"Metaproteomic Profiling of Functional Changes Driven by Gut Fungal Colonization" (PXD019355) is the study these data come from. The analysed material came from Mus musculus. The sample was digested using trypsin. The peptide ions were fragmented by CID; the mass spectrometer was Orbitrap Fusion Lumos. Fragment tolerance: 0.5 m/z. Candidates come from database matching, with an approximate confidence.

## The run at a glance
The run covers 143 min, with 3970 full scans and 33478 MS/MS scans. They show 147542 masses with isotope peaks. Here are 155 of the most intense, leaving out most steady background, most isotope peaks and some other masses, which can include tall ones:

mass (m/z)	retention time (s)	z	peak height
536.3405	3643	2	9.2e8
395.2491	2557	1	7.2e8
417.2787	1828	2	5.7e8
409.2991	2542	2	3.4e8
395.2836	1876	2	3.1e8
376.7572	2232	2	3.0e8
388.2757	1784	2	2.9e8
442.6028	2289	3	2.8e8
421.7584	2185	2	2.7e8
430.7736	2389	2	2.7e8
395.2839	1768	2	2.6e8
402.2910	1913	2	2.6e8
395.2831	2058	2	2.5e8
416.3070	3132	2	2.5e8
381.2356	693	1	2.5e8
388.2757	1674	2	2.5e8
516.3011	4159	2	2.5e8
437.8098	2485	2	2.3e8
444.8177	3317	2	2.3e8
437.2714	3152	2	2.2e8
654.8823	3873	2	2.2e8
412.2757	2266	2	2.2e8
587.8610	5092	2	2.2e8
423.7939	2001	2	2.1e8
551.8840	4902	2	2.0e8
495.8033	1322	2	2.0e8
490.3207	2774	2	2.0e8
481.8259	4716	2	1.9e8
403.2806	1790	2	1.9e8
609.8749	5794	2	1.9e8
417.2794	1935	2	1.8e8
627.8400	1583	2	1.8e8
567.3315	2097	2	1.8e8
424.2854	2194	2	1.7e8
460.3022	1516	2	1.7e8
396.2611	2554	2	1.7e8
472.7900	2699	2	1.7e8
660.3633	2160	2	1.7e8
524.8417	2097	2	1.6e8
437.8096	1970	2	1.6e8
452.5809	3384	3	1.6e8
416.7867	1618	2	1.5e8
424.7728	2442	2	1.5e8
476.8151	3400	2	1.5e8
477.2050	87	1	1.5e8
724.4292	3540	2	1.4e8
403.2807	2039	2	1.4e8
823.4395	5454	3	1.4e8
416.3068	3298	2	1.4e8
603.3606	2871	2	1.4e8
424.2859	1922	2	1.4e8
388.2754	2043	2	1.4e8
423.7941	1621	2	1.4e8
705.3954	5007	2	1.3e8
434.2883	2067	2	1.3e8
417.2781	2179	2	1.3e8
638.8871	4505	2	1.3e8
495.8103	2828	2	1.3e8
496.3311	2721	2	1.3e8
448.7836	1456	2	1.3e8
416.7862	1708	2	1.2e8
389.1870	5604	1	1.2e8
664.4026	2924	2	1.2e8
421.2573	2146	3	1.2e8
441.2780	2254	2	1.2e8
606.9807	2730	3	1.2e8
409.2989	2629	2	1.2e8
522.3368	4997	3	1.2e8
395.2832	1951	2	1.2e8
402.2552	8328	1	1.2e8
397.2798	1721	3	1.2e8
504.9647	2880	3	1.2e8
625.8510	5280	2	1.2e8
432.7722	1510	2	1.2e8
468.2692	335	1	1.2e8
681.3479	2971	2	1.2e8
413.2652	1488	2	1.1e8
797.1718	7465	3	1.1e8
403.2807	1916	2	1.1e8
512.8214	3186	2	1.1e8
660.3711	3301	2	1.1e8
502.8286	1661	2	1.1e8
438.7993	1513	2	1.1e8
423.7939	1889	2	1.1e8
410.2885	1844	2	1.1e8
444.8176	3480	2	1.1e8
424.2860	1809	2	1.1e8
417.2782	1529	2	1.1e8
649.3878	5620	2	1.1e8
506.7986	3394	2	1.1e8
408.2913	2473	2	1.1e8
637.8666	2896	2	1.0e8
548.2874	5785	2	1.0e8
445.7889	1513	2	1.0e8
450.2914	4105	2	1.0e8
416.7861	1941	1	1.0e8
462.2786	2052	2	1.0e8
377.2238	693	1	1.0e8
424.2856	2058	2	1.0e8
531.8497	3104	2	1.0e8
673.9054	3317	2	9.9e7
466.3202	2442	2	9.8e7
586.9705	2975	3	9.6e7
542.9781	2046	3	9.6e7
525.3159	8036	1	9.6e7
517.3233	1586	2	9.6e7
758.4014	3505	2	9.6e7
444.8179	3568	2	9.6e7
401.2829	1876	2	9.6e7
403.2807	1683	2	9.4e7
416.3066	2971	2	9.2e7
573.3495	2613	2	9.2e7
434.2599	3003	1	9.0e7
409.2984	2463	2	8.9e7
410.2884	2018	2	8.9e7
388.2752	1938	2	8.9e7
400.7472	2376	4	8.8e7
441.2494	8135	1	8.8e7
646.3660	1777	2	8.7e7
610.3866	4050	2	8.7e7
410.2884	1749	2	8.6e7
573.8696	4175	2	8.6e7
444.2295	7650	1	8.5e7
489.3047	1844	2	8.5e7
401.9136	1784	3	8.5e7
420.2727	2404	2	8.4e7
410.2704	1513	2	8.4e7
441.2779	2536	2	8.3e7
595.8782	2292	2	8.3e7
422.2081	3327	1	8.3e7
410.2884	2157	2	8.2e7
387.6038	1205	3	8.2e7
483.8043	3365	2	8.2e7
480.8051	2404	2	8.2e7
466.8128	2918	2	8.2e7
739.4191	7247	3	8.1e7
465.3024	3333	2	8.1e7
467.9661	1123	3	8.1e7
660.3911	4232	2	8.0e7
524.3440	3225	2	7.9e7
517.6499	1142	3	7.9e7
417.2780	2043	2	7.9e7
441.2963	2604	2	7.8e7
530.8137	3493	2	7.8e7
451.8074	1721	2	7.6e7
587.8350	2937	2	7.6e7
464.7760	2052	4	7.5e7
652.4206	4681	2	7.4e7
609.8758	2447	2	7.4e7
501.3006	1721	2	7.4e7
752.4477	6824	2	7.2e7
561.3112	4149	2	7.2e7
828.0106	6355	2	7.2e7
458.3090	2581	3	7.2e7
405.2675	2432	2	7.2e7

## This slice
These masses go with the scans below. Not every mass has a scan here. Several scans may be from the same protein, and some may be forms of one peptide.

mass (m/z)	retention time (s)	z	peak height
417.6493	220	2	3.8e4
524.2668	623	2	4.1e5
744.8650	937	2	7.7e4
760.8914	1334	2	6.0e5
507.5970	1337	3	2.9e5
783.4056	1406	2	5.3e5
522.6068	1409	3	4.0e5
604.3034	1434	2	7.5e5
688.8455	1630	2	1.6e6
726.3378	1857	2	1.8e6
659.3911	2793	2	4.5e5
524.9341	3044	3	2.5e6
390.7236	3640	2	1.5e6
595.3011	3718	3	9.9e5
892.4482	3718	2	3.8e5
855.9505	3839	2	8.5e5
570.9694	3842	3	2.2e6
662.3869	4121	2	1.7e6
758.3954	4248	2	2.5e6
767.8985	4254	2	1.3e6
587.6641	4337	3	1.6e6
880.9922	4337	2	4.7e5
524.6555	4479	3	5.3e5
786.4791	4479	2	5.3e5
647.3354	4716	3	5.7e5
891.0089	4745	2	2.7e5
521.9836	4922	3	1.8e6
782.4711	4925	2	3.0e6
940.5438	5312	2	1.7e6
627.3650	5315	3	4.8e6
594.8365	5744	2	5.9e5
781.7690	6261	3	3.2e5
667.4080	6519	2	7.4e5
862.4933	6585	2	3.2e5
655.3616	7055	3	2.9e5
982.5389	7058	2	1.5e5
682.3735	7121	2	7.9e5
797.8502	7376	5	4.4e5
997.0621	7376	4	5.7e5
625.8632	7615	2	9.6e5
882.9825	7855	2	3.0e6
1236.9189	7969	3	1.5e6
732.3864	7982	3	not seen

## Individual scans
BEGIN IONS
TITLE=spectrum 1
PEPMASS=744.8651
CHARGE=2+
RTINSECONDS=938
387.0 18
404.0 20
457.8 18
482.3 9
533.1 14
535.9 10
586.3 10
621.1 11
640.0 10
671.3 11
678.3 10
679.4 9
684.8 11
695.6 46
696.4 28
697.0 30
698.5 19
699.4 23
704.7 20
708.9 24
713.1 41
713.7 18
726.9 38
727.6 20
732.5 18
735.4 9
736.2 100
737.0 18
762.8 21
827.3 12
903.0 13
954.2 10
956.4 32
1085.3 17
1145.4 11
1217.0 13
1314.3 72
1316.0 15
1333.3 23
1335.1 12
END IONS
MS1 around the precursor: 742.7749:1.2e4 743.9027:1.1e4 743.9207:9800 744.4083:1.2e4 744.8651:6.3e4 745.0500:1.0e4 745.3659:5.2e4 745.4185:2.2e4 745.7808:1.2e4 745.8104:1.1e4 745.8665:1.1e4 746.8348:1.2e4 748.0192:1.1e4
Peak labels:
m/z 404.0: y3 +NDR
m/z 533.1: y4 +E
m/z 1145.4: y9
m/z 586.3: b3 +[TMT6plex]-NNQ
m/z 699.4: b4 +I
m/z 827.3: b5 +Q
m/z 956.4: b6 +E
m/z 1085.3: b7 +E
m/z 1314.3: b9 +ND
m/z 671.3: a4
m/z 736.2: prec-H2O(2+)
Peptide call: [TMT6plex]-NNQIQEENDR 0.99
Protein: Ras GTPase-activating-like protein IQGAP2 (Iqgap2, Q3UQ44)

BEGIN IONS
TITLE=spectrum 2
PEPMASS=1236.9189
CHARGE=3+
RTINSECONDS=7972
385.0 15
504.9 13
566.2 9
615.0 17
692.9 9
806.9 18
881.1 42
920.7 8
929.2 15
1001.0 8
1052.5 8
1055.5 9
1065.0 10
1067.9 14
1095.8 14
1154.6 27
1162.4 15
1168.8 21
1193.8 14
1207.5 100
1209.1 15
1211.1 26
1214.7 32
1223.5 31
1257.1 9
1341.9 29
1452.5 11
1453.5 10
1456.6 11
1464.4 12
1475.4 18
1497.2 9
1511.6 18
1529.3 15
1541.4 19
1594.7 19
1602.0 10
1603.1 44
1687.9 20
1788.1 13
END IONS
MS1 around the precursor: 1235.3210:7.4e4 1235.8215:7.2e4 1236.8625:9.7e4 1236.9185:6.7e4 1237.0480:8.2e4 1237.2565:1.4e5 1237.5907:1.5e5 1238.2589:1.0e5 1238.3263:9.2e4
Peak labels:
m/z 806.9: b13(2+)
m/z 929.2: b15(2+) +MI
m/z 1529.3: b27(2+)
m/z 1603.1: b28(2+) +F
m/z 1594.7: b13-H2O
Peptide call: [TMT6plex]-SLGQNPTEAELQDMINEVDADGNGTIDFPEFL 0.60
Protein: Calmodulin-1 (Calm1, P0DP26), if the peptide is right

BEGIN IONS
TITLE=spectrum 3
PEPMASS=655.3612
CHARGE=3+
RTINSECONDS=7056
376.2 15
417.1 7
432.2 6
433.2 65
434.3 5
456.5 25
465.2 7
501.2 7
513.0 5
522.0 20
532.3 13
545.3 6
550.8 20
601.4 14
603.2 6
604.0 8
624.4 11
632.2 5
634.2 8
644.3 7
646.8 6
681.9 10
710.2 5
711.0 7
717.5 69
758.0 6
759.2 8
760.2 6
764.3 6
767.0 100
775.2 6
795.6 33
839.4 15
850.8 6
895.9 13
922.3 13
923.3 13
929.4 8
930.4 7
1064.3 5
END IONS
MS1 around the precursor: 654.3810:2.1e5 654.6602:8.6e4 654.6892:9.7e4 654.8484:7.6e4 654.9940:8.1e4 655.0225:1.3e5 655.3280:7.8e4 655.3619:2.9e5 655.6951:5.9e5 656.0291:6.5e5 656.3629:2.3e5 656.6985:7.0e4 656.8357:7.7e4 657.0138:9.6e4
Peak labels:
m/z 417.1: y3 +ELR
m/z 545.3: y4 +Q
m/z 644.3: y5 +V
m/z 759.2: y6 +D
m/z 922.3: y7 +Y
m/z 717.5: y12(2+)
m/z 632.2: b4
m/z 929.4: b7 +PTV
m/z 465.2: b7(2+)
m/z 522.0: b8(2+) +L
m/z 603.2: b9(2+) +Y
m/z 710.2: b11(2+) +DV
m/z 895.9: b14(2+) +QEL
m/z 839.4: y14(2+) or b13(2+)
Peptide call: [TMT6plex]-GLMTPTVLYDVQELR 0.99
Protein: Annexin A4 (Anxa4, P97429)

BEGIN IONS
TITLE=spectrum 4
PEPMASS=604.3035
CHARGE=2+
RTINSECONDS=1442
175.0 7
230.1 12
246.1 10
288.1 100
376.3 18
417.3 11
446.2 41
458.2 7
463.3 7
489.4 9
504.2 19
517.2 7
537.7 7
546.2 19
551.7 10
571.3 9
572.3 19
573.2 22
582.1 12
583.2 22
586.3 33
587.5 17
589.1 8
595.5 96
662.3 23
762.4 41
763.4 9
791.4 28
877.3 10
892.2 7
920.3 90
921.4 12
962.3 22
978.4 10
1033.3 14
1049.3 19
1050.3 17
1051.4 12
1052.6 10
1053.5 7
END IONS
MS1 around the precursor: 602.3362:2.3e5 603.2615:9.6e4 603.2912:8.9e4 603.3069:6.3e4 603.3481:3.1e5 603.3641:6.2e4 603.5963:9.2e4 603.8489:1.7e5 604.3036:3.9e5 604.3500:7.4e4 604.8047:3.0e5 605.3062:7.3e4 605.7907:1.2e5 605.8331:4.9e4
Peak labels:
m/z 175.0: y1 +R
m/z 288.1: y2 +I
m/z 417.3: y3 +E
m/z 546.2: y4 +E
m/z 762.4: y6 +SE
m/z 877.3: y7 +D
m/z 446.2: b2 +[TMT6plex]-TD
m/z 662.3: b4 +SE
m/z 791.4: b5 +E
m/z 920.3: b6 +E
m/z 892.2: a6
m/z 595.5: prec-H2O(2+)
m/z 763.4: y6 isotope
m/z 921.4: b6 isotope
Peptide call: [TMT6plex]-TDSEEEIR 0.99
Protein: Calmodulin-1 (Calm1, P0DP26) (or a close relative)

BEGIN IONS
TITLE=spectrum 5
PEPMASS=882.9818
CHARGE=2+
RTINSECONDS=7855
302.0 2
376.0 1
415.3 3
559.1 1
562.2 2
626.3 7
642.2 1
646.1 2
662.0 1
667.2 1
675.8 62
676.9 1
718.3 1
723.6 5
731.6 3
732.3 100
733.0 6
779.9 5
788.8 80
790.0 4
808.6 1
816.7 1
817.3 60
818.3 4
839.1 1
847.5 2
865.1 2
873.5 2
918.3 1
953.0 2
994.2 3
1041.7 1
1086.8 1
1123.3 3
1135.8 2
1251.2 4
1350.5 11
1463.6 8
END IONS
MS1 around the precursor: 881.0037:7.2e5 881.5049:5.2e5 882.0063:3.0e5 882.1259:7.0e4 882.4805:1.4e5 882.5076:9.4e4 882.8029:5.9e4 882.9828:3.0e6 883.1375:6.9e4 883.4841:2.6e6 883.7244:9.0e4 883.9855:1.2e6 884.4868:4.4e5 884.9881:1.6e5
Peak labels:
m/z 302.0: y3 +LGL
m/z 415.3: y4 +I
m/z 642.2: y6 +QV
m/z 559.1: b3 +[TMT6plex]-SEL
m/z 733.0: b5 +SS
m/z 994.2: b7 +NF
m/z 1123.3: b8 +E
m/z 1251.2: b9 +Q
m/z 1350.5: b10 +V
m/z 1463.6: b11 +I
Peptide call: [TMT6plex]-SELSSNFEQVILGL 0.90
Protein: Annexin A4 (Anxa4, P97429)

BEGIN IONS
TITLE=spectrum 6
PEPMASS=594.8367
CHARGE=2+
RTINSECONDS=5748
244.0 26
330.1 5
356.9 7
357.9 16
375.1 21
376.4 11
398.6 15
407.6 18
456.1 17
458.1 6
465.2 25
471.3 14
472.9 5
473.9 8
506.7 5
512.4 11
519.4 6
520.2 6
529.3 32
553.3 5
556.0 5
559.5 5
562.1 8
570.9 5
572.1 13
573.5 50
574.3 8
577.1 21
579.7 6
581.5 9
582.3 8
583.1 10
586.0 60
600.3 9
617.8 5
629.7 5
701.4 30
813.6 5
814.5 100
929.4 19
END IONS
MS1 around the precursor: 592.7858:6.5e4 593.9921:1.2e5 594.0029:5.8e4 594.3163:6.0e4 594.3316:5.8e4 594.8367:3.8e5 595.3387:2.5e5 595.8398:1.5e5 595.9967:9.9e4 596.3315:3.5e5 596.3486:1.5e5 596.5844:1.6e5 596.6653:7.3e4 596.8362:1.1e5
Peak labels:
m/z 375.1: y3 +DQL
m/z 471.3: b2 +[TMT6plex]-QL
m/z 600.3: b3 +E
m/z 701.4: b4 +T
m/z 814.5: b5 +I
m/z 929.4: b6 +D
m/z 813.6: y7-H2O
m/z 330.1: a1
m/z 586.0: prec-H2O(2+)
Peptide call: [TMT6plex]-QLETIDQL 0.99
Protein: Alpha-actinin-4 (Actn4, P57780)

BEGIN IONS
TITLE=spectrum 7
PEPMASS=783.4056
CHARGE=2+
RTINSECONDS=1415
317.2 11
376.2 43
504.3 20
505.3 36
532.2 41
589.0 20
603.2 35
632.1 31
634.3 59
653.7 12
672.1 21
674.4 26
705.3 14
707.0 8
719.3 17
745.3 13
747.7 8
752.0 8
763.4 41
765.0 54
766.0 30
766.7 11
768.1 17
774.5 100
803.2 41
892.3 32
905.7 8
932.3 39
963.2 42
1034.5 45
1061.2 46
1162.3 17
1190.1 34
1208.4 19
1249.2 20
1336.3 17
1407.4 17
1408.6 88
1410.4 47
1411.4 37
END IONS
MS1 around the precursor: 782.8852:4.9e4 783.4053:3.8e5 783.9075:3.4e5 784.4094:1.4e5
Peak labels:
m/z 376.2: y1 +K[TMT6plex]
m/z 505.3: y2 +E
m/z 634.3: y3 +E
m/z 763.4: y4 +E
m/z 892.3: y5 +E
m/z 963.2: y6 +A
m/z 1034.5: y7 +A
m/z 1162.3: y8 +Q
m/z 1249.2: y9 +S
m/z 317.2: b1 +[TMT6plex]-S
m/z 532.2: b3 +SQ
m/z 603.2: b4 +A
m/z 674.4: b5 +A
m/z 803.2: b6 +E
m/z 932.3: b7 +E
m/z 1061.2: b8 +E
m/z 745.3: y4-H2O
m/z 504.3: a3
m/z 774.5: prec-H2O(2+)
Peptide call: [TMT6plex]-SSQAAEEEEK[TMT6plex] 0.99
Protein: Myosin-14 (Myh14, Q6URW6)

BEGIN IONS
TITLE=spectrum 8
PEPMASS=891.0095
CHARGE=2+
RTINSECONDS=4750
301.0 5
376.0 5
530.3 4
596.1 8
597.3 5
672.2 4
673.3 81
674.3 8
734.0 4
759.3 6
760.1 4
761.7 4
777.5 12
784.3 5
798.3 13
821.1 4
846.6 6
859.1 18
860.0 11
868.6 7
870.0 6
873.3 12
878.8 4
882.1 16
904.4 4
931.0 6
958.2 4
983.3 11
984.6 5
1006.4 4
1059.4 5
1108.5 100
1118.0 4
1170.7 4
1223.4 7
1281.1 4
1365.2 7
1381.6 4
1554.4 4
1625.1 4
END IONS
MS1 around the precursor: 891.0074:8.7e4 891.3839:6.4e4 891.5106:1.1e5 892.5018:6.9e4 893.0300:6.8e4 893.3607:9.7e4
Peak labels:
m/z 798.3: y7
m/z 1108.5: y10 +PNV
m/z 1223.4: y11 +D
m/z 1381.6: y13 +SA
m/z 301.0: b1 +[TMT6plex]-A
m/z 673.3: b5
m/z 983.3: b8 +PNV
m/z 530.3: a4
m/z 882.1: prec-H2O(2+)
m/z 674.3: b5 isotope
Peptide call: [TMT6plex]-AVSADPNVPNVIVTR 0.55
Protein: Rho GDP-dissociation inhibitor 1 (Arhgdia, Q99PT1), if the peptide is right

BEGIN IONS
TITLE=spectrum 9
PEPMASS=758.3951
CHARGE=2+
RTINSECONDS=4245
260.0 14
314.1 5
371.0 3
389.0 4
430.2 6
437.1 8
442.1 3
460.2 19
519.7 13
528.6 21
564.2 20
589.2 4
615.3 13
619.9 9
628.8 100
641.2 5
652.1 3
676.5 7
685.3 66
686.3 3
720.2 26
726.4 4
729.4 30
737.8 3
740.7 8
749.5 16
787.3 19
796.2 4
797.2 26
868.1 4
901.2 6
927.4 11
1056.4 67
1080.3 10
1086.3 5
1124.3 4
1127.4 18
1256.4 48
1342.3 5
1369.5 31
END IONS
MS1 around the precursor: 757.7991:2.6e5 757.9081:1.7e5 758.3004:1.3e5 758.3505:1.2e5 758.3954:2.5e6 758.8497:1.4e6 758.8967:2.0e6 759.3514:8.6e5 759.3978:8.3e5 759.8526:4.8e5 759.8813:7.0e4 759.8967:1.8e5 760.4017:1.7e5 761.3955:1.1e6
Peak labels:
m/z 260.0: y2 +LQ
m/z 389.0: y3 +E
m/z 460.2: y4 +A
m/z 589.2: y5 +E
m/z 787.3: y7 +PT
m/z 901.2: y8 +N
m/z 1086.3: y10 +GQ
m/z 430.2: b2 +[TMT6plex]-SL
m/z 615.3: b4 +GQ
m/z 729.4: b5 +N
m/z 927.4: b7 +PT
m/z 1056.4: b8 +E
m/z 1127.4: b9 +A
m/z 1256.4: b10 +E
m/z 1369.5: b11 +L
m/z 371.0: y3-H2O
m/z 442.1: y4-H2O
m/z 749.5: prec-H2O(2+)
Peptide call: [TMT6plex]-SLGQNPTEAELQ 0.99
Protein: Calmodulin-1 (Calm1, P0DP26) (or a close relative)

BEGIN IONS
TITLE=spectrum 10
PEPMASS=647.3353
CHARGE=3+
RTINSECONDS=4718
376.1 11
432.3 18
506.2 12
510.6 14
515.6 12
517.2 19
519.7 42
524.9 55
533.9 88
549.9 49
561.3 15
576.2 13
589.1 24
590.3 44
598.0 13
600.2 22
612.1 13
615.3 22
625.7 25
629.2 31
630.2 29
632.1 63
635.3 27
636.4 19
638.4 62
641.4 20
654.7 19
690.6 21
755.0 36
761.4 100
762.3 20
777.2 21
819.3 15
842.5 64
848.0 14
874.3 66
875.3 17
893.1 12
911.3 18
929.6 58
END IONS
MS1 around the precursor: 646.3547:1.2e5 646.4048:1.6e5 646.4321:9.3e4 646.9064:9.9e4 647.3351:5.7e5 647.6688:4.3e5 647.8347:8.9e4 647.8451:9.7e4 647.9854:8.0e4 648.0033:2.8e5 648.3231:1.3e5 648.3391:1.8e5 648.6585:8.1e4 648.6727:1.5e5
Peak labels:
m/z 432.3: y4
m/z 561.3: y5 +E
m/z 632.1: y6 +A
m/z 761.4: y7 +E
m/z 874.3: y8 +L
m/z 506.2: y9(2+) +H
m/z 549.9: y10(2+) +S
m/z 600.2: b3 +[TMT6plex]-IQE
m/z 842.5: b5 +LE
m/z 929.6: b6 +S
m/z 533.9: b7(2+) +H
m/z 590.3: b8(2+) +L
m/z 690.6: b10(2+) +EA
m/z 755.0: b11(2+) +E
m/z 819.3: b12(2+) +E
m/z 848.0: b13(2+) +G
m/z 524.9: b7-H2O(2+)
m/z 641.4: prec-H2O(3+)
m/z 762.3: y7 isotope
m/z 875.3: y8 isotope
Peptide call: [TMT6plex]-IQELESHLEAEEGAR 0.99
Protein: Myosin-14 (Myh14, Q6URW6)

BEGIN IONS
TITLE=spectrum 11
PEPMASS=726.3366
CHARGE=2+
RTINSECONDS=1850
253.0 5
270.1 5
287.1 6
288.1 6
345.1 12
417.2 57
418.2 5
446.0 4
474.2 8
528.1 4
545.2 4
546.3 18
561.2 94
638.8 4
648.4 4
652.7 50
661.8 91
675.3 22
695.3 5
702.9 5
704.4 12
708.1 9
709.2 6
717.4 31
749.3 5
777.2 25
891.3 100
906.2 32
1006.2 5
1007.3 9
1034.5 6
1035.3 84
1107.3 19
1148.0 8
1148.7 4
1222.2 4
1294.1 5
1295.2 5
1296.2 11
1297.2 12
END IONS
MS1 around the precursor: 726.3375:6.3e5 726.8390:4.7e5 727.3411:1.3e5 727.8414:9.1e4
Relative to scan 4, this peptide measures about 244.07 Da heavier. Shifted by that mass: scan 4's b4 to 906.2 (b6 here), b5 to 1035.3 (b7 here), y6 to 1006.2 (y8 here).
Peak labels:
m/z 417.2: y3 +IRE
m/z 546.3: y4 +E
m/z 675.3: y5 +E
m/z 891.3: y7 +SE
m/z 1006.2: y8 +D
m/z 1107.3: y9 +T
m/z 345.1: b1 +[TMT6plex]-D
m/z 561.2: b3 +TD
m/z 648.4: b4 +S
m/z 777.2: b5 +E
m/z 906.2: b6 +E
m/z 1035.3: b7 +E
m/z 1148.7: b8 +I
m/z 652.7: b9(2+) +R
m/z 287.1: y2-NH3
m/z 528.1: y4-H2O
m/z 545.2: y9-H2O(2+)
m/z 749.3: a5
m/z 1007.3: a7
m/z 717.4: prec-H2O(2+)
Peptide call: [TMT6plex]-DTDSEEEIRE 0.99
Protein: Calmodulin-1 (Calm1, P0DP26) (or a close relative)

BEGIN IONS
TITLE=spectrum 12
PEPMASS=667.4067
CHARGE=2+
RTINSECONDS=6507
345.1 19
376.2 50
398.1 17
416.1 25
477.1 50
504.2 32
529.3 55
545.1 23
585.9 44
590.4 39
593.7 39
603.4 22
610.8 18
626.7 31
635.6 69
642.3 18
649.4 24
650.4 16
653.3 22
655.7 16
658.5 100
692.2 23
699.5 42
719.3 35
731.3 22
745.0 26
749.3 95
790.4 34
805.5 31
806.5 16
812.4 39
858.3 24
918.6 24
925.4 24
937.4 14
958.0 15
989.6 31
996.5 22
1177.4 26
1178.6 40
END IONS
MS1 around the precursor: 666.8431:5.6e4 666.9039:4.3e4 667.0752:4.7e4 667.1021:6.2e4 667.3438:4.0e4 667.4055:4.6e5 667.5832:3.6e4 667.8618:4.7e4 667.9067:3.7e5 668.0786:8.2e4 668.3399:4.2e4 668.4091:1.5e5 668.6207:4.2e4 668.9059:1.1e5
Peak labels:
m/z 635.6: y5
m/z 692.2: y6 +G
m/z 805.5: y7 +I
m/z 918.6: y8 +I
m/z 989.6: y9 +A
m/z 345.1: b1 +[TMT6plex]-D
m/z 416.1: b2 +A
m/z 529.3: b3 +I
m/z 642.3: b4 +I
m/z 699.5: b5 +G
m/z 812.4: b6 +I
m/z 925.4: b7 +L
m/z 996.5: b8 +A
m/z 504.2: y4-H2O
m/z 398.1: b2-H2O
m/z 658.5: prec-H2O(2+)
m/z 806.5: y7 isotope
Peptide call: [TMT6plex]-DAIIGILAYR 0.99
Protein: Annexin A4 (Anxa4, P97429)

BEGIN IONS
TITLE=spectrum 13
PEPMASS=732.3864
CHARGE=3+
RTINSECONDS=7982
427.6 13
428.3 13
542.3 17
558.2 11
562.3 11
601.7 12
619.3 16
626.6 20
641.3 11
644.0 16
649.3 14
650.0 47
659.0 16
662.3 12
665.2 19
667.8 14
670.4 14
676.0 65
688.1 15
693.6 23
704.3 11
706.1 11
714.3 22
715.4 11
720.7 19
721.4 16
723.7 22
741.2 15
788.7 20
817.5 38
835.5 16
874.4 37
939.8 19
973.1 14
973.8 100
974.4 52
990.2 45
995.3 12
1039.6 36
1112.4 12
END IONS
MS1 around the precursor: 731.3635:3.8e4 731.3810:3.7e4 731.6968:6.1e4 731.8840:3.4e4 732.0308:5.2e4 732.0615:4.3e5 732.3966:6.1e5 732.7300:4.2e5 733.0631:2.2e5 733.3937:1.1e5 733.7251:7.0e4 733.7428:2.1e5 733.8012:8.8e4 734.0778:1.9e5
Peak labels:
m/z 562.3: y5
m/z 619.3: y6 +G
m/z 626.6: b9(2+)
m/z 676.0: b10(2+) +V
m/z 817.5: b13(2+) +ILG
m/z 874.4: b14(2+) +L
m/z 939.8: b15(2+) +M
m/z 990.2: b16(2+) +T
m/z 714.3: y7-H2O
m/z 428.3: b2-H2O
Peptide call: [TMT6plex]-SELSSNFEQVILGLMTPT 0.60
Protein: Annexin A4 (Anxa4, P97429), if the peptide is right

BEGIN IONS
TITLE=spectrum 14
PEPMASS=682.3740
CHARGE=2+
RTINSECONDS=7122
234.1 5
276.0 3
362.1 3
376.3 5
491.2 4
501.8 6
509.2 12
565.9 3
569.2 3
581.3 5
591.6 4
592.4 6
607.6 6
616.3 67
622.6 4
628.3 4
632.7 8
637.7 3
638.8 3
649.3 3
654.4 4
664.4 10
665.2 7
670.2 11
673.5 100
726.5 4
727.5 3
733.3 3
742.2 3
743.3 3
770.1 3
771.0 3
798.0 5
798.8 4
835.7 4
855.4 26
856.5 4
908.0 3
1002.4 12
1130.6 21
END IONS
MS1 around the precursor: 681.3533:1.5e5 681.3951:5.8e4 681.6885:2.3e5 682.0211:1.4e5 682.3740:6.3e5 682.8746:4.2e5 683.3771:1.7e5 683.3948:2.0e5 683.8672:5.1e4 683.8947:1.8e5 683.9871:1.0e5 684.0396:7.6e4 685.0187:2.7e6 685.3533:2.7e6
Peak labels:
m/z 234.1: y2 +TN
m/z 362.1: y3 +Q
m/z 509.2: y4 +F
m/z 628.3: b4
m/z 742.2: b5 +N
m/z 855.4: b6 +I
m/z 1002.4: b7 +F
m/z 1130.6: b8 +Q
m/z 491.2: y4-H2O
m/z 673.5: prec-H2O(2+)
m/z 856.5: b6 isotope
Peptide call: [TMT6plex]-ALDVNIFQTN 0.99
Protein: Protein transport protein Sec31A (Sec31a, Q3UPL0)

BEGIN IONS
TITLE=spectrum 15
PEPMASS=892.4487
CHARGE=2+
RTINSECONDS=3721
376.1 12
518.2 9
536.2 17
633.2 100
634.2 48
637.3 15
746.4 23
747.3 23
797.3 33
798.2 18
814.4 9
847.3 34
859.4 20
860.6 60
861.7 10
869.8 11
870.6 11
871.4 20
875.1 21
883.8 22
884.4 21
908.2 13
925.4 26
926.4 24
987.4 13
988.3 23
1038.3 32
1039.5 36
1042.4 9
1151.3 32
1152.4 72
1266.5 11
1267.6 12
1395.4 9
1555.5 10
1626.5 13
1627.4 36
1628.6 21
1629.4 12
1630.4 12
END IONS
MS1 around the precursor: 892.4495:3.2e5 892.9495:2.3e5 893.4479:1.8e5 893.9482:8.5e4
Peak labels:
m/z 376.1: y1 +K[TMT6plex]
m/z 536.2: y2 +C[Carbamidomethyl]
m/z 637.3: y3 +T
m/z 797.3: y4 +C[Carbamidomethyl]
m/z 925.4: y5 +Q
m/z 1038.3: y6 +L
m/z 1266.5: y8 +DI
m/z 518.2: b2 +[TMT6plex]-C[Carbamidomethyl]Q
m/z 633.2: b3 +D
m/z 746.4: b4 +I
m/z 859.4: b5 +L
m/z 987.4: b6 +Q
m/z 634.2: b3 isotope
m/z 798.2: y4 isotope
Peptide call: [TMT6plex]-C[Carbamidomethyl]QDILQC[Carbamidomethyl]TC[Carbamidomethyl]K[TMT6plex] 0.99
Protein: Mucin-13 (Muc13, P19467)

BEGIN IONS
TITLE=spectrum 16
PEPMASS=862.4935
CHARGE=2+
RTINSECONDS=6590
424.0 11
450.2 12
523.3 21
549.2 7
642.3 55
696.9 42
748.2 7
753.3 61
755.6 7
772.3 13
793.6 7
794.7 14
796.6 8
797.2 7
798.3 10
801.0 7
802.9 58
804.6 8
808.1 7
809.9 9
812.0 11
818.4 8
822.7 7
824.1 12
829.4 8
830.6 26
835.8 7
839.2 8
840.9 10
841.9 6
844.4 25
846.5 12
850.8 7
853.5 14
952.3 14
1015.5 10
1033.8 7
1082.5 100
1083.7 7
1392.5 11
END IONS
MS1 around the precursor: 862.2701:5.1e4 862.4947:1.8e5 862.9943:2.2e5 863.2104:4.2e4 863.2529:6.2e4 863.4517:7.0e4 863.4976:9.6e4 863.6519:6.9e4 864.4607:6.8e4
Peak labels:
m/z 642.3: y6
m/z 952.3: y9 +PNV
m/z 772.3: b6
m/z 1082.5: b9 +PNV
m/z 853.5: prec-H2O(2+)
m/z 1083.7: b9 isotope
Peptide call: [TMT6plex]-VAVSADPNVPNVIVT 0.60
Protein: Rho GDP-dissociation inhibitor 1 (Arhgdia, Q99PT1), if the peptide is right

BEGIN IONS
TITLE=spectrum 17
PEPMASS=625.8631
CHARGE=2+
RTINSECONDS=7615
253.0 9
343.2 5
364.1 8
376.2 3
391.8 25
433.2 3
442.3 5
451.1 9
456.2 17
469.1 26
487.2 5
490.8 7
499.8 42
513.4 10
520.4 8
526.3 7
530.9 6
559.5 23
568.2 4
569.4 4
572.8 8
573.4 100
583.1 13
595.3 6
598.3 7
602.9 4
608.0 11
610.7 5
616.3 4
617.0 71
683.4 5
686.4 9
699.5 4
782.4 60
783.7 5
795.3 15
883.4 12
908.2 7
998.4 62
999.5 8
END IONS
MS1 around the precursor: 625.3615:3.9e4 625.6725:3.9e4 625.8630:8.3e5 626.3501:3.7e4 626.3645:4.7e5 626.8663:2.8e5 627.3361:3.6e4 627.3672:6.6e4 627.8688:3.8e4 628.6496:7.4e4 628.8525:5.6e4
Peak labels:
m/z 253.0: y2 +FS
m/z 469.1: y4 +TD
m/z 568.2: y5 +V
m/z 795.3: y8 +GLG
m/z 908.2: y9 +L
m/z 343.2: b1 +[TMT6plex]-L
m/z 456.2: b2 +L
m/z 513.4: b3 +G
m/z 683.4: b5 +LG
m/z 782.4: b6 +V
m/z 883.4: b7 +T
m/z 998.4: b8 +D
m/z 451.1: y4-H2O
m/z 598.3: a4
m/z 617.0: prec-H2O(2+)
m/z 999.5: b8 isotope
Peptide call: [TMT6plex]-LLGLGVTDFS 0.99
Protein: Myosin-14 (Myh14, Q6URW6)

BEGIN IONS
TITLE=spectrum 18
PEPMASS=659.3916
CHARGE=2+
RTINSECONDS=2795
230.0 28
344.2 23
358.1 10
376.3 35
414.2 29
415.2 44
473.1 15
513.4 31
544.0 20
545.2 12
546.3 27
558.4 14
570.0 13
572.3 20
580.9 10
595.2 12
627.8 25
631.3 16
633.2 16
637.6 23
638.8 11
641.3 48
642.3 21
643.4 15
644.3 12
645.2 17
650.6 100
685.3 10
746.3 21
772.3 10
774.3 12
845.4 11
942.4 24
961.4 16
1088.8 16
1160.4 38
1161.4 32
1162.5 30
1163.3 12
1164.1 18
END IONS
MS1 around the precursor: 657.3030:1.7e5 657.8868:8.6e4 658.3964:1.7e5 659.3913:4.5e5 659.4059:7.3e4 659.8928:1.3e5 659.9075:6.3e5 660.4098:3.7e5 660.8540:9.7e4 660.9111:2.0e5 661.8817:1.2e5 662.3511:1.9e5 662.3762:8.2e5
Peak labels:
m/z 376.3: y1 +K[TMT6plex]
m/z 633.2: y3 +QE
m/z 746.3: y4 +L
m/z 845.4: y5 +V
m/z 344.2: b1 +[TMT6plex]-N
m/z 473.1: b2 +E
m/z 572.3: b3 +V
m/z 685.3: b4 +L
m/z 942.4: b6 +QE
m/z 650.6: prec-H2O(2+)
Peptide call: [TMT6plex]-NEVLQEK[TMT6plex] 0.65
Protein: Anoctamin-9 (Ano9, P86044), if the peptide is right

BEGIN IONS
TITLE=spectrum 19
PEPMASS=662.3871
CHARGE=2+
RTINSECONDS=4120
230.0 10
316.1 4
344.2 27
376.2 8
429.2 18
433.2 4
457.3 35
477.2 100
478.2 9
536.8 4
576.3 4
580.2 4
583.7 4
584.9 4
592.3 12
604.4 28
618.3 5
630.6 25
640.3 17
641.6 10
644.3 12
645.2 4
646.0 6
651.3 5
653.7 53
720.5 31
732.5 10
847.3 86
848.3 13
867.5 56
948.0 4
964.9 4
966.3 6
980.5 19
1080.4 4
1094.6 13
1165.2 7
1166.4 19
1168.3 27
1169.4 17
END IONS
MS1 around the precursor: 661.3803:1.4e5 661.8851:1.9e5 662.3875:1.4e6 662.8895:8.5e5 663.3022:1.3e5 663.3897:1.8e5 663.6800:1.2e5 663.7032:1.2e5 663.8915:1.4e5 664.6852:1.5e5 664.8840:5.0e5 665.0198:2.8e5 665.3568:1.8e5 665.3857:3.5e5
Peak labels:
m/z 376.2: y1 +K[TMT6plex]
m/z 477.2: y2 +T
m/z 592.3: y3 +D
m/z 720.5: y5 +GA
m/z 867.5: y6 +F
m/z 980.5: y7 +I
m/z 344.2: b1 +[TMT6plex]-N
m/z 457.3: b2 +I
m/z 604.4: b3 +F
m/z 732.5: b5 +GA
m/z 847.3: b6 +D
m/z 644.3: b4-NH3
m/z 316.1: a1
m/z 429.2: a2
m/z 576.3: a3
m/z 653.7: prec-H2O(2+)
m/z 478.2: y2 isotope
m/z 645.2: b4-NH3 isotope
m/z 848.3: b6 isotope
Peptide call: [TMT6plex]-NIFGADTK[TMT6plex] 0.99
Protein: Mucin-13 (Muc13, P19467)

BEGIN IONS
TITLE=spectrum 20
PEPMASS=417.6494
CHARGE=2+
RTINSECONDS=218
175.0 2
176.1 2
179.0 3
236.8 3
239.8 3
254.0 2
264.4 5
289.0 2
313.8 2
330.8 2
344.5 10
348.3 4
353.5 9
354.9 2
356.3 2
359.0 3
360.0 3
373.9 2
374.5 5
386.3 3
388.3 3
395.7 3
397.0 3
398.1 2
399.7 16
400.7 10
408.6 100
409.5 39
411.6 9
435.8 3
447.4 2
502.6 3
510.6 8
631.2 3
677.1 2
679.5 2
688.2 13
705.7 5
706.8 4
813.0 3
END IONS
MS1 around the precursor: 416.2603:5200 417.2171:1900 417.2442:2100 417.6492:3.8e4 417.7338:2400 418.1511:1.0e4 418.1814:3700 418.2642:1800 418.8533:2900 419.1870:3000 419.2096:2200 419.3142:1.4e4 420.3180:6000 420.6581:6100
Peak labels: nothing assigned
Peptide call: not identified

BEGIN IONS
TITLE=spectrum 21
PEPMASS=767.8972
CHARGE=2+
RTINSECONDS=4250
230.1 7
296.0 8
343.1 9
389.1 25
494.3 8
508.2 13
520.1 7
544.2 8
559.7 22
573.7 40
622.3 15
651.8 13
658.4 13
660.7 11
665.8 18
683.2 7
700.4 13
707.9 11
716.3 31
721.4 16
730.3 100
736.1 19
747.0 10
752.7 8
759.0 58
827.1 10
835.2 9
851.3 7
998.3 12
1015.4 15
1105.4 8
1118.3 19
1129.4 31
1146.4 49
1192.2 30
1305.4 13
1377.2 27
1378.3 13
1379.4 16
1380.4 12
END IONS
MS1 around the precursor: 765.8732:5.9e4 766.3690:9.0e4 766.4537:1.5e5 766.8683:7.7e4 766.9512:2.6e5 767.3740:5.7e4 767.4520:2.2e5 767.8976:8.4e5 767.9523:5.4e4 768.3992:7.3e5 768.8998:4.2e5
Peak labels:
m/z 389.1: y4
m/z 520.1: y5 +M
m/z 835.2: y8 +PAF
m/z 1105.4: y10 +NR
m/z 1192.2: y11 +S
m/z 343.1: b1 +[TMT6plex]-L
m/z 544.2: b3 +SN
m/z 700.4: b4 +R
m/z 1015.4: b7 +PAF
m/z 508.2: b7(2+)
m/z 1146.4: b8 +M
m/z 573.7: b8(2+)
m/z 622.3: b9(2+) +P
m/z 665.8: b10(2+) +S
m/z 730.3: b11(2+) +E
m/z 683.2: b4-NH3
m/z 851.3: b6-NH3
m/z 998.3: b7-NH3
m/z 1129.4: b8-NH3
m/z 759.0: prec-H2O(2+)
Peptide call: [TMT6plex]-LSNRPAFMPSEG 0.75; alternatively [TMT6plex]-ISNRPAFMPSEG 0.20
Leucine and isoleucine cannot be told apart here.
Protein: Alpha-actinin-4 (Actn4, P57780) (or a close relative)

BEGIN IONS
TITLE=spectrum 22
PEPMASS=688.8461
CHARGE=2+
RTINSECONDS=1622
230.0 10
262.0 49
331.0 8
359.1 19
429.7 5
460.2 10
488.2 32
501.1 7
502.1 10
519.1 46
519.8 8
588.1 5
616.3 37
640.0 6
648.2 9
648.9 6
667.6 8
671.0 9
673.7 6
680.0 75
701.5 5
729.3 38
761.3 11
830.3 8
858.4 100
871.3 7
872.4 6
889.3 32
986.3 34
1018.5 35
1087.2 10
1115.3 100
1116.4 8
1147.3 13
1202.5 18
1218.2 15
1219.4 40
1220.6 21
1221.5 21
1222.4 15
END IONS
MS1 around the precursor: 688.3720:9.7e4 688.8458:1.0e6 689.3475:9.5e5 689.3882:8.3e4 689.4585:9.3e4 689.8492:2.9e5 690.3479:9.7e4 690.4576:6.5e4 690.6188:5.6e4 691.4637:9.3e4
Peak labels:
m/z 262.0: y2 +SR
m/z 519.1: y4 +QE
m/z 648.2: y5 +E
m/z 761.3: y6 +L
m/z 889.3: y7 +Q
m/z 1018.5: y8 +E
m/z 359.1: b1 +[TMT6plex]-E
m/z 488.2: b2 +E
m/z 616.3: b3 +Q
m/z 729.3: b4 +L
m/z 858.4: b5 +E
m/z 986.3: b6 +Q
m/z 1115.3: b7 +E
m/z 1202.5: b8 +S
m/z 501.1: y4-H2O
m/z 502.1: y4-NH3
m/z 871.3: y7-H2O
m/z 331.0: a1
m/z 460.2: a2
m/z 588.1: a3
m/z 830.3: a5
m/z 680.0: prec-H2O(2+)
m/z 1116.4: b7 isotope
Peptide call: [TMT6plex]-EEQLEQESR 0.99
Protein: Myosin-14 (Myh14, Q6URW6)

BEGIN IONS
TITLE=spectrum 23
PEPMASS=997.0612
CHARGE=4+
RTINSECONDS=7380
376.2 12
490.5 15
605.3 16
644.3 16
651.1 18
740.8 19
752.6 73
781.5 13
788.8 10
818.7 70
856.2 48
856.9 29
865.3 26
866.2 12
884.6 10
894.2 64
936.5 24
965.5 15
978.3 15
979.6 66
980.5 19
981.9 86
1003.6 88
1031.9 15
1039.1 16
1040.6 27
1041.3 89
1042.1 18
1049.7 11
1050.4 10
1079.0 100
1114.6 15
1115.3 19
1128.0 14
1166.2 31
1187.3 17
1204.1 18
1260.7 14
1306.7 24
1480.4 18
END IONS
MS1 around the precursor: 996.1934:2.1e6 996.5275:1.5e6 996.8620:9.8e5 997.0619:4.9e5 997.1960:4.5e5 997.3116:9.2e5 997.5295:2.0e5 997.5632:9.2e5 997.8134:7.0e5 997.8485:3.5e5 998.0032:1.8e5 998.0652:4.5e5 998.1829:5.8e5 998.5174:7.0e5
Peak labels:
m/z 376.2: y1 +K[TMT6plex]
m/z 605.3: y3 +DN
m/z 752.6: y4 +F
m/z 865.3: y5 +I
m/z 1049.7: y7 +AL
m/z 1306.7: y9 +QE
m/z 644.3: b4
m/z 788.8: b10(2+)
m/z 818.7: b17(3+)
m/z 856.2: b18(3+) +L
m/z 894.2: b19(3+) +I
m/z 979.6: b21(3+) +QE
m/z 1003.6: b22(3+) +A
m/z 1041.3: b23(3+) +L
m/z 1079.0: b24(3+) +I
m/z 1128.0: b25(3+) +F
m/z 1166.2: b26(3+) +D
m/z 1204.1: b27(3+) +N
m/z 866.2: y5 isotope
Peptide call: [TMT6plex]-SIVDYK[TMT6plex]PSLDLLEQQHQLIQEALIFDNK[TMT6plex] 0.90
Protein: Alpha-actinin-4 (Actn4, P57780)

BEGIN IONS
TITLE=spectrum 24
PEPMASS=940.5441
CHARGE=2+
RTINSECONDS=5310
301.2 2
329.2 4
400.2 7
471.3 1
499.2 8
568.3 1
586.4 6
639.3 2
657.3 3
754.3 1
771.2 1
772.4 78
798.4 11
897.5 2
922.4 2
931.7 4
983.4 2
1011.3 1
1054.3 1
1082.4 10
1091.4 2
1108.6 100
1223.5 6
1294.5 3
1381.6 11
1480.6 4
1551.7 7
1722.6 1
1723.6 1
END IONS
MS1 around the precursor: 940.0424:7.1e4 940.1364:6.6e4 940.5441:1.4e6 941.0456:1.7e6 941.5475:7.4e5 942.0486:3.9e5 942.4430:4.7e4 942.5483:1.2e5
Peak labels:
m/z 798.4: y7
m/z 897.5: y8 +V
m/z 1108.6: y10 +PN
m/z 1223.5: y11 +D
m/z 1294.5: y12 +A
m/z 1381.6: y13 +S
m/z 1480.6: y14 +V
m/z 1551.7: y15 +A
m/z 329.2: b1 +[TMT6plex]-V
m/z 400.2: b2 +A
m/z 499.2: b3 +V
m/z 586.4: b4 +S
m/z 657.3: b5 +A
m/z 772.4: b6 +D
m/z 983.4: b8 +PN
m/z 1082.4: b9 +V
m/z 568.3: b4-H2O
m/z 639.3: b5-H2O
m/z 754.3: b6-H2O
m/z 301.2: a1
m/z 931.7: prec-H2O(2+)
Peptide call: [TMT6plex]-VAVSADPNVPNVIVTR 0.99
Protein: Rho GDP-dissociation inhibitor 1 (Arhgdia, Q99PT1)

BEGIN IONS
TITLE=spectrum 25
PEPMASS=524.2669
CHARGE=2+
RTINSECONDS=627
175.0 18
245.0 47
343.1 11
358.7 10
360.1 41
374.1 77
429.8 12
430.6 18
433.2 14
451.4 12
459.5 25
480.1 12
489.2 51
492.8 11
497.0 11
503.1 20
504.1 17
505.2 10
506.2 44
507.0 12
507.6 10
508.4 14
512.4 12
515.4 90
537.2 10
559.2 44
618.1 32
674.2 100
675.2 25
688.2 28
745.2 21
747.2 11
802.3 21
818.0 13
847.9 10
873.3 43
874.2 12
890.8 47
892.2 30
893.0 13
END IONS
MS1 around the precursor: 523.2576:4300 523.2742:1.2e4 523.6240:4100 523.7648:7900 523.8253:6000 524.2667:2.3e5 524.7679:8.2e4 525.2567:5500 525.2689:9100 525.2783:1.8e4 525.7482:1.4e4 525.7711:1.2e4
Peak labels:
m/z 175.0: y1 +R
m/z 360.1: y4 +GGA
m/z 489.2: y5 +E
m/z 245.0: y5(2+)
m/z 618.1: y6 +E
m/z 747.2: y7 +E
m/z 374.1: y7(2+)
m/z 559.2: b3 +[TMT6plex]-AEE
m/z 688.2: b4 +E
m/z 745.2: b5 +G
m/z 802.3: b6 +G
m/z 873.3: b7 +A
m/z 515.4: prec-H2O(2+)
m/z 874.2: b7 isotope
Peptide call: [TMT6plex]-AEEEGGAR 0.90; alternatively [TMT6plex]-AEEDAQR 0.10
The evidence is split between these peptides.
Protein: Myosin-14 (Myh14, Q6URW6)

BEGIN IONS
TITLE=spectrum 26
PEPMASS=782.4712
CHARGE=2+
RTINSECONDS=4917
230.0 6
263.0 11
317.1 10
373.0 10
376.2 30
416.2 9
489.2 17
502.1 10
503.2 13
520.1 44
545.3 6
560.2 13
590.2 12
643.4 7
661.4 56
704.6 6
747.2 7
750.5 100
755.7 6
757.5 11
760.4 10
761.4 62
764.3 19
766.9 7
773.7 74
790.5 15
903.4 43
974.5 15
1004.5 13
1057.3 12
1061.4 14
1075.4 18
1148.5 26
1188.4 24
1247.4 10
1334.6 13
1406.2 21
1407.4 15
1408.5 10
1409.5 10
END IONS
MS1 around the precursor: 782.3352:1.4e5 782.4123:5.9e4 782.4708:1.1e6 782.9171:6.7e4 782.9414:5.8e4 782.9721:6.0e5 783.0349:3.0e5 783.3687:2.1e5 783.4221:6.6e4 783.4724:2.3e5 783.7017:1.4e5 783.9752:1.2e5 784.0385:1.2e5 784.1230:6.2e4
Peak labels:
m/z 376.2: y1 +K[TMT6plex]
m/z 489.2: y2 +I
m/z 560.2: y3 +A
m/z 661.4: y4 +T
m/z 790.5: y5 +E
m/z 974.5: y7 +AI
m/z 1061.4: y8 +S
m/z 1148.5: y9 +S
m/z 317.1: b1 +[TMT6plex]-S
m/z 416.2: b2 +V
m/z 503.2: b3 +S
m/z 590.2: b4 +S
m/z 1004.5: b8
m/z 1075.4: b9 +A
m/z 1188.4: b10 +I
m/z 903.4: y6 or b7
m/z 773.7: prec-H2O(2+)
Peptide call: [TMT6plex]-SVSSAIETAIK[TMT6plex] 0.99
Protein: Mucin-13 (Muc13, P19467)

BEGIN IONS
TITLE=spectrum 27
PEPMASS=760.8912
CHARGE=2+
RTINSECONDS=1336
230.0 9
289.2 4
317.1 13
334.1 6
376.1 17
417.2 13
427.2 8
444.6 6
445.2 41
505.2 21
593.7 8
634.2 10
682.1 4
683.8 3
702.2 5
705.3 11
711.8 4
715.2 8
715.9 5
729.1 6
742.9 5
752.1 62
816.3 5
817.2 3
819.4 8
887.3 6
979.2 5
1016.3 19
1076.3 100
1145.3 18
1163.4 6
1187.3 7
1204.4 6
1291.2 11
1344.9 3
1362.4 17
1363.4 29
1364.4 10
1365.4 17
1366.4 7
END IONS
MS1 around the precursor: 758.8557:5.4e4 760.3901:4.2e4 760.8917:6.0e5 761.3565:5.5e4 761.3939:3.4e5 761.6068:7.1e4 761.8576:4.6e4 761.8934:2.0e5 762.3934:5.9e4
Peak labels:
m/z 376.1: y1 +K[TMT6plex]
m/z 505.2: y2 +E
m/z 634.2: y3 +E
m/z 705.3: y4 +A
m/z 819.4: y5 +N
m/z 1076.3: y7 +PC[Carbamidomethyl]
m/z 1204.4: y8 +Q
m/z 317.1: b1 +[TMT6plex]-S
m/z 445.2: b2 +Q
m/z 702.2: b4 +PC[Carbamidomethyl]
m/z 816.3: b5 +N
m/z 887.3: b6 +A
m/z 1016.3: b7 +E
m/z 1145.3: b8 +E
m/z 1187.3: y8-NH3
m/z 593.7: y8-H2O(2+)
m/z 427.2: b2-H2O
m/z 289.2: a1
m/z 417.2: a2
m/z 752.1: prec-H2O(2+)
m/z 817.2: b5 isotope
Peptide call: [TMT6plex]-SQPC[Carbamidomethyl]NAEEK[TMT6plex] 0.99
Protein: Mucin-13 (Muc13, P19467)

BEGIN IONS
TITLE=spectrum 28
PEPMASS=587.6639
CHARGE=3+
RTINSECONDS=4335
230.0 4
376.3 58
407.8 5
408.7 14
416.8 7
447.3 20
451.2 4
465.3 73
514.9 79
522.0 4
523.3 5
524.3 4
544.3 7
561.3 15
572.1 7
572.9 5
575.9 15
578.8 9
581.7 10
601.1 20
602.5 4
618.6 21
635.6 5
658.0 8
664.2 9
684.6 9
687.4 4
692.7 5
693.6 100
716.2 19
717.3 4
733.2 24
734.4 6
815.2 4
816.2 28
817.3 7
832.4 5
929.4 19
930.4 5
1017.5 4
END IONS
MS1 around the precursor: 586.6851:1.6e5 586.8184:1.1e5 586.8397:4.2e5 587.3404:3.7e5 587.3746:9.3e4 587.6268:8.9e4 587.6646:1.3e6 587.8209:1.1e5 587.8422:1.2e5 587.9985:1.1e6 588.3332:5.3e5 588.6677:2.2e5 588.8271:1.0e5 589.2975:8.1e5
Peak labels:
m/z 376.3: y1 +K[TMT6plex]
m/z 447.3: y2 +A
m/z 561.3: y3 +N
m/z 618.6: y4 +G
m/z 733.2: y5 +D
m/z 832.4: y6 +V
m/z 416.8: y6(2+)
m/z 602.5: y9(2+) +EEI
m/z 687.4: b5
m/z 816.2: b6 +E
m/z 408.7: b6(2+)
m/z 929.4: b7 +I
m/z 465.3: b7(2+)
m/z 514.9: b8(2+) +V
m/z 693.6: b12(2+)
m/z 544.3: y3-NH3
m/z 716.2: y5-NH3
m/z 407.8: y6-H2O(2+)
m/z 684.6: b12-H2O(2+)
m/z 601.1: b10(2+) or y4-NH3
m/z 581.7: prec-H2O(3+)
m/z 717.3: y5-NH3 isotope
m/z 734.4: y5 isotope
m/z 817.3: b6 isotope
m/z 930.4: b7 isotope
Peptide call: [TMT6plex]-SIGAEEIVDGNAK[TMT6plex] 0.99
Protein: Alpha-actinin-4 (Actn4, P57780)

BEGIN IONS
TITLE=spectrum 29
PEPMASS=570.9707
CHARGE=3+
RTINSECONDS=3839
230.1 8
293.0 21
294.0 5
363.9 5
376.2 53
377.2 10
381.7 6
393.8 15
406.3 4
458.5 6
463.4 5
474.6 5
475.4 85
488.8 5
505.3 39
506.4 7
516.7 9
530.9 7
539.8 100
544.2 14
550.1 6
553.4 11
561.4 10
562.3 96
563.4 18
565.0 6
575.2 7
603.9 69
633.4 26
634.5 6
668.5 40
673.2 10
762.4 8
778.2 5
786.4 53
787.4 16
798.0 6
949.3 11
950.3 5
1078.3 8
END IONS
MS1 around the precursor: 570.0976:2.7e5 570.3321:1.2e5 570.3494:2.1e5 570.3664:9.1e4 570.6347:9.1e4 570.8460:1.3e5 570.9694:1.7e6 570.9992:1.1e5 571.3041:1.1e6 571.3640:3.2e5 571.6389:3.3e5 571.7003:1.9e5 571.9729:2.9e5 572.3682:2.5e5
Peak labels:
m/z 376.2: y1 +K[TMT6plex]
m/z 505.3: y2 +E
m/z 562.3: y3 +G
m/z 633.4: y4 +A
m/z 762.4: y5 +E
m/z 381.7: y5(2+)
m/z 463.4: y6(2+) +Y
m/z 544.2: b3 +[TMT6plex]-DAQ
m/z 673.2: b4 +E
m/z 786.4: b5 +L
m/z 393.8: b5(2+)
m/z 949.3: b6 +Y
m/z 475.4: b6(2+)
m/z 539.8: b7(2+) +E
m/z 603.9: b9(2+) +AG
m/z 668.5: b10(2+) +E
m/z 530.9: b7-H2O(2+)
m/z 565.0: prec-H2O(3+)
m/z 377.2: y1 isotope
m/z 506.4: y2 isotope
m/z 563.4: y3 isotope
m/z 634.5: y4 isotope
m/z 787.4: b5 isotope
m/z 950.3: b6 isotope
Peptide call: [TMT6plex]-DAQELYEAGEK[TMT6plex] 0.99
Protein: Annexin A4 (Anxa4, P97429)

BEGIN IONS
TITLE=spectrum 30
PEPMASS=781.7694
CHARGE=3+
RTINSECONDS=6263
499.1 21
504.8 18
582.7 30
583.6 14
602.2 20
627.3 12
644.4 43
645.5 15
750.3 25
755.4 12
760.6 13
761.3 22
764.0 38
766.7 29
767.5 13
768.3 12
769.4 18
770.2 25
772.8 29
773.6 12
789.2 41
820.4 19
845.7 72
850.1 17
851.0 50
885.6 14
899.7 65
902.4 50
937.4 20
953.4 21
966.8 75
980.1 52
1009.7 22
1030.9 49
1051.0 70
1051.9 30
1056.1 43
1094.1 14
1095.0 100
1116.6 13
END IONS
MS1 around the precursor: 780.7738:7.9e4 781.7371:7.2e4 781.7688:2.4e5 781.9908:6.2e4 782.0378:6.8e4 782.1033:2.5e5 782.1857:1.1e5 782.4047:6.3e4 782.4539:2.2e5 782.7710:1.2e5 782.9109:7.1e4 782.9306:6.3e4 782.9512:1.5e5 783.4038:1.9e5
Peak labels:
m/z 769.4: y11(2+)
m/z 644.4: b4
m/z 789.2: b10(2+)
m/z 845.7: b11(2+) +L
m/z 902.4: b12(2+) +L
m/z 966.8: b13(2+) +E
m/z 1030.9: b14(2+) +Q
m/z 1095.0: b15(2+) +Q
m/z 750.3: y6-NH3
m/z 645.5: b4 isotope
Peptide call: [TMT6plex]-SIVDYK[TMT6plex]PSLDLLEQQH 0.99
Protein: Alpha-actinin-4 (Actn4, P57780)

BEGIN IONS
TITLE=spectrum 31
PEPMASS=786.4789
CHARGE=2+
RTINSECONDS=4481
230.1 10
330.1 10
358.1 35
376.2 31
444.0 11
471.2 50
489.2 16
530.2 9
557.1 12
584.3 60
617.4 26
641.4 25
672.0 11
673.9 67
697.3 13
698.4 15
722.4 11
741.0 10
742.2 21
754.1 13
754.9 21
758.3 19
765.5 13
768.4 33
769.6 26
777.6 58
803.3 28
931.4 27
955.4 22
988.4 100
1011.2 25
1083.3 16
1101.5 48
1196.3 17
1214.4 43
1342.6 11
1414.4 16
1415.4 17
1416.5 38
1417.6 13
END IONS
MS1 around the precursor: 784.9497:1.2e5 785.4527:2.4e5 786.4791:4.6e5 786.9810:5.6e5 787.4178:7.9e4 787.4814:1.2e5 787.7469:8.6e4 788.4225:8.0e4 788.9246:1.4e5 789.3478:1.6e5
Peak labels:
m/z 376.2: y1 +K[TMT6plex]
m/z 489.2: y2 +L
m/z 617.4: y3 +Q
m/z 803.3: y5 +GE
m/z 931.4: y7 +GA
m/z 988.4: y8 +G
m/z 1101.5: y9 +L
m/z 1214.4: y10 +L
m/z 358.1: b1 +[TMT6plex]-Q
m/z 471.2: b2 +L
m/z 584.3: b3 +L
m/z 641.4: b4 +G
m/z 698.4: b5 +G
m/z 955.4: b8 +AGE
m/z 1083.3: b9 +Q
m/z 330.1: a1
m/z 777.6: prec-H2O(2+)
Peptide call: [TMT6plex]-QLLGGAGEQLK[TMT6plex] 0.99
Protein: Myosin-14 (Myh14, Q6URW6)

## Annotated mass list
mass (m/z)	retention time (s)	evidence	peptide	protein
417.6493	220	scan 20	unlabelled	-
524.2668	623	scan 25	[TMT6plex]-AEEEGGAR	Myh14
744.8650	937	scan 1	[TMT6plex]-NNQIQEENDR	Iqgap2
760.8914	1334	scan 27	[TMT6plex]-SQPC[Carbamidomethyl]NAEEK[TMT6plex]	Muc13
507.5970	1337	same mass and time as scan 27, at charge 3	[TMT6plex]-SQPC[Carbamidomethyl]NAEEK[TMT6plex]	Muc13
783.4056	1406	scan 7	[TMT6plex]-SSQAAEEEEK[TMT6plex]	Myh14
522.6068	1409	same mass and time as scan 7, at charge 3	[TMT6plex]-SSQAAEEEEK[TMT6plex]	Myh14
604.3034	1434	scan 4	[TMT6plex]-TDSEEEIR	Calm1 (or a close relative)
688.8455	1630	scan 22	[TMT6plex]-EEQLEQESR	Myh14
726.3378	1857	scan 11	[TMT6plex]-DTDSEEEIRE	Calm1 (or a close relative)
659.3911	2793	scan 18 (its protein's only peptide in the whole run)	[TMT6plex]-NEVLQEK[TMT6plex] (uncertain)	Ano9, if the peptide is right (rests on one peptide)
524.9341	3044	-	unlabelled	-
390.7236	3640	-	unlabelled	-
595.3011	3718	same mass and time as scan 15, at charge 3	[TMT6plex]-C[Carbamidomethyl]QDILQC[Carbamidomethyl]TC[Carbamidomethyl]K[TMT6plex]	Muc13
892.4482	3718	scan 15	[TMT6plex]-C[Carbamidomethyl]QDILQC[Carbamidomethyl]TC[Carbamidomethyl]K[TMT6plex]	Muc13
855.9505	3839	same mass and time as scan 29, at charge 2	[TMT6plex]-DAQELYEAGEK[TMT6plex]	Anxa4
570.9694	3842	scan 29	[TMT6plex]-DAQELYEAGEK[TMT6plex]	Anxa4
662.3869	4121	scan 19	[TMT6plex]-NIFGADTK[TMT6plex]	Muc13
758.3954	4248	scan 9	[TMT6plex]-SLGQNPTEAELQ	Calm1 (or a close relative)
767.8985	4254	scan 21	[TMT6plex]-LSNRPAFMPSEG (I or L uncertain)	Actn4 (or a close relative)
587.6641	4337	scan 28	[TMT6plex]-SIGAEEIVDGNAK[TMT6plex]	Actn4
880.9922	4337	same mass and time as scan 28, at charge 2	[TMT6plex]-SIGAEEIVDGNAK[TMT6plex]	Actn4
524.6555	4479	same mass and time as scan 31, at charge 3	[TMT6plex]-QLLGGAGEQLK[TMT6plex]	Myh14
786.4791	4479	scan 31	[TMT6plex]-QLLGGAGEQLK[TMT6plex]	Myh14
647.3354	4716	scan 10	[TMT6plex]-IQELESHLEAEEGAR	Myh14
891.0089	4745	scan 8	[TMT6plex]-AVSADPNVPNVIVTR (uncertain)	Arhgdia, if the peptide is right
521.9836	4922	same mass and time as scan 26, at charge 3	[TMT6plex]-SVSSAIETAIK[TMT6plex]	Muc13
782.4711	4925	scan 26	[TMT6plex]-SVSSAIETAIK[TMT6plex]	Muc13
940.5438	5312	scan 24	[TMT6plex]-VAVSADPNVPNVIVTR	Arhgdia
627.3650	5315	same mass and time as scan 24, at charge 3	[TMT6plex]-VAVSADPNVPNVIVTR	Arhgdia
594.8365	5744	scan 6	[TMT6plex]-QLETIDQL	Actn4
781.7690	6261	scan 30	[TMT6plex]-SIVDYK[TMT6plex]PSLDLLEQQH	Actn4
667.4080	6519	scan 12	[TMT6plex]-DAIIGILAYR	Anxa4
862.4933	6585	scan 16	[TMT6plex]-VAVSADPNVPNVIVT (uncertain)	Arhgdia, if the peptide is right
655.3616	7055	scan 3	[TMT6plex]-GLMTPTVLYDVQELR	Anxa4
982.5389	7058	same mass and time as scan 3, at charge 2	[TMT6plex]-GLMTPTVLYDVQELR	Anxa4
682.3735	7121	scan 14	[TMT6plex]-ALDVNIFQTN	Sec31a
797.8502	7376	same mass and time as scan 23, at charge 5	[TMT6plex]-SIVDYK[TMT6plex]PSLDLLEQQHQLIQEALIFDNK[TMT6plex]	Actn4
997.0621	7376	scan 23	[TMT6plex]-SIVDYK[TMT6plex]PSLDLLEQQHQLIQEALIFDNK[TMT6plex]	Actn4
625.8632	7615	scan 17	[TMT6plex]-LLGLGVTDFS	Myh14
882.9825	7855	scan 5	[TMT6plex]-SELSSNFEQVILGL	Anxa4
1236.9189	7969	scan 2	[TMT6plex]-SLGQNPTEAELQDMINEVDADGNGTIDFPEFL (uncertain)	Calm1, if the peptide is right
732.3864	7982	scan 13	[TMT6plex]-SELSSNFEQVILGLMTPT (uncertain)	Anxa4, if the peptide is right

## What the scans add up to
- Scans 3, 5, 12 and 29: 4 peptides of Annexin A4 (Anxa4, P97429). These scans cover residues 35-44, 70-96 and 174-184 of its 319 residues. Scan 13 may belong here too.
- Scans 4, 9 and 11: 3 peptides of Calmodulin-1 (Calm1, P0DP26). These scans cover residues 39-50 and 79-88 of its 149 residues. Each could also come from a close relative. Scan 2 may belong here too.
- Scans 6, 21, 23, 28 and 30: 5 peptides of Alpha-actinin-4 (Actn4, P57780). These scans cover residues 129-141, 367-378, 523-530 and 697-724 of its 912 residues. 1 of the peptides could also come from a close relative.
- Scans 7, 10, 17, 22, 25 and 31: 6 peptides of Myosin-14 (Myh14, Q6URW6). These scans cover residues 310-320, 407-416, 973-987, 1033-1042, 1120-1127 and 1848-1856 of its 2000 residues.
- Scans 15, 19, 26 and 27: 4 peptides of Mucin-13 (Muc13, P19467). These scans cover residues 353-360, 365-375, 402-411 and 430-438 of its 573 residues.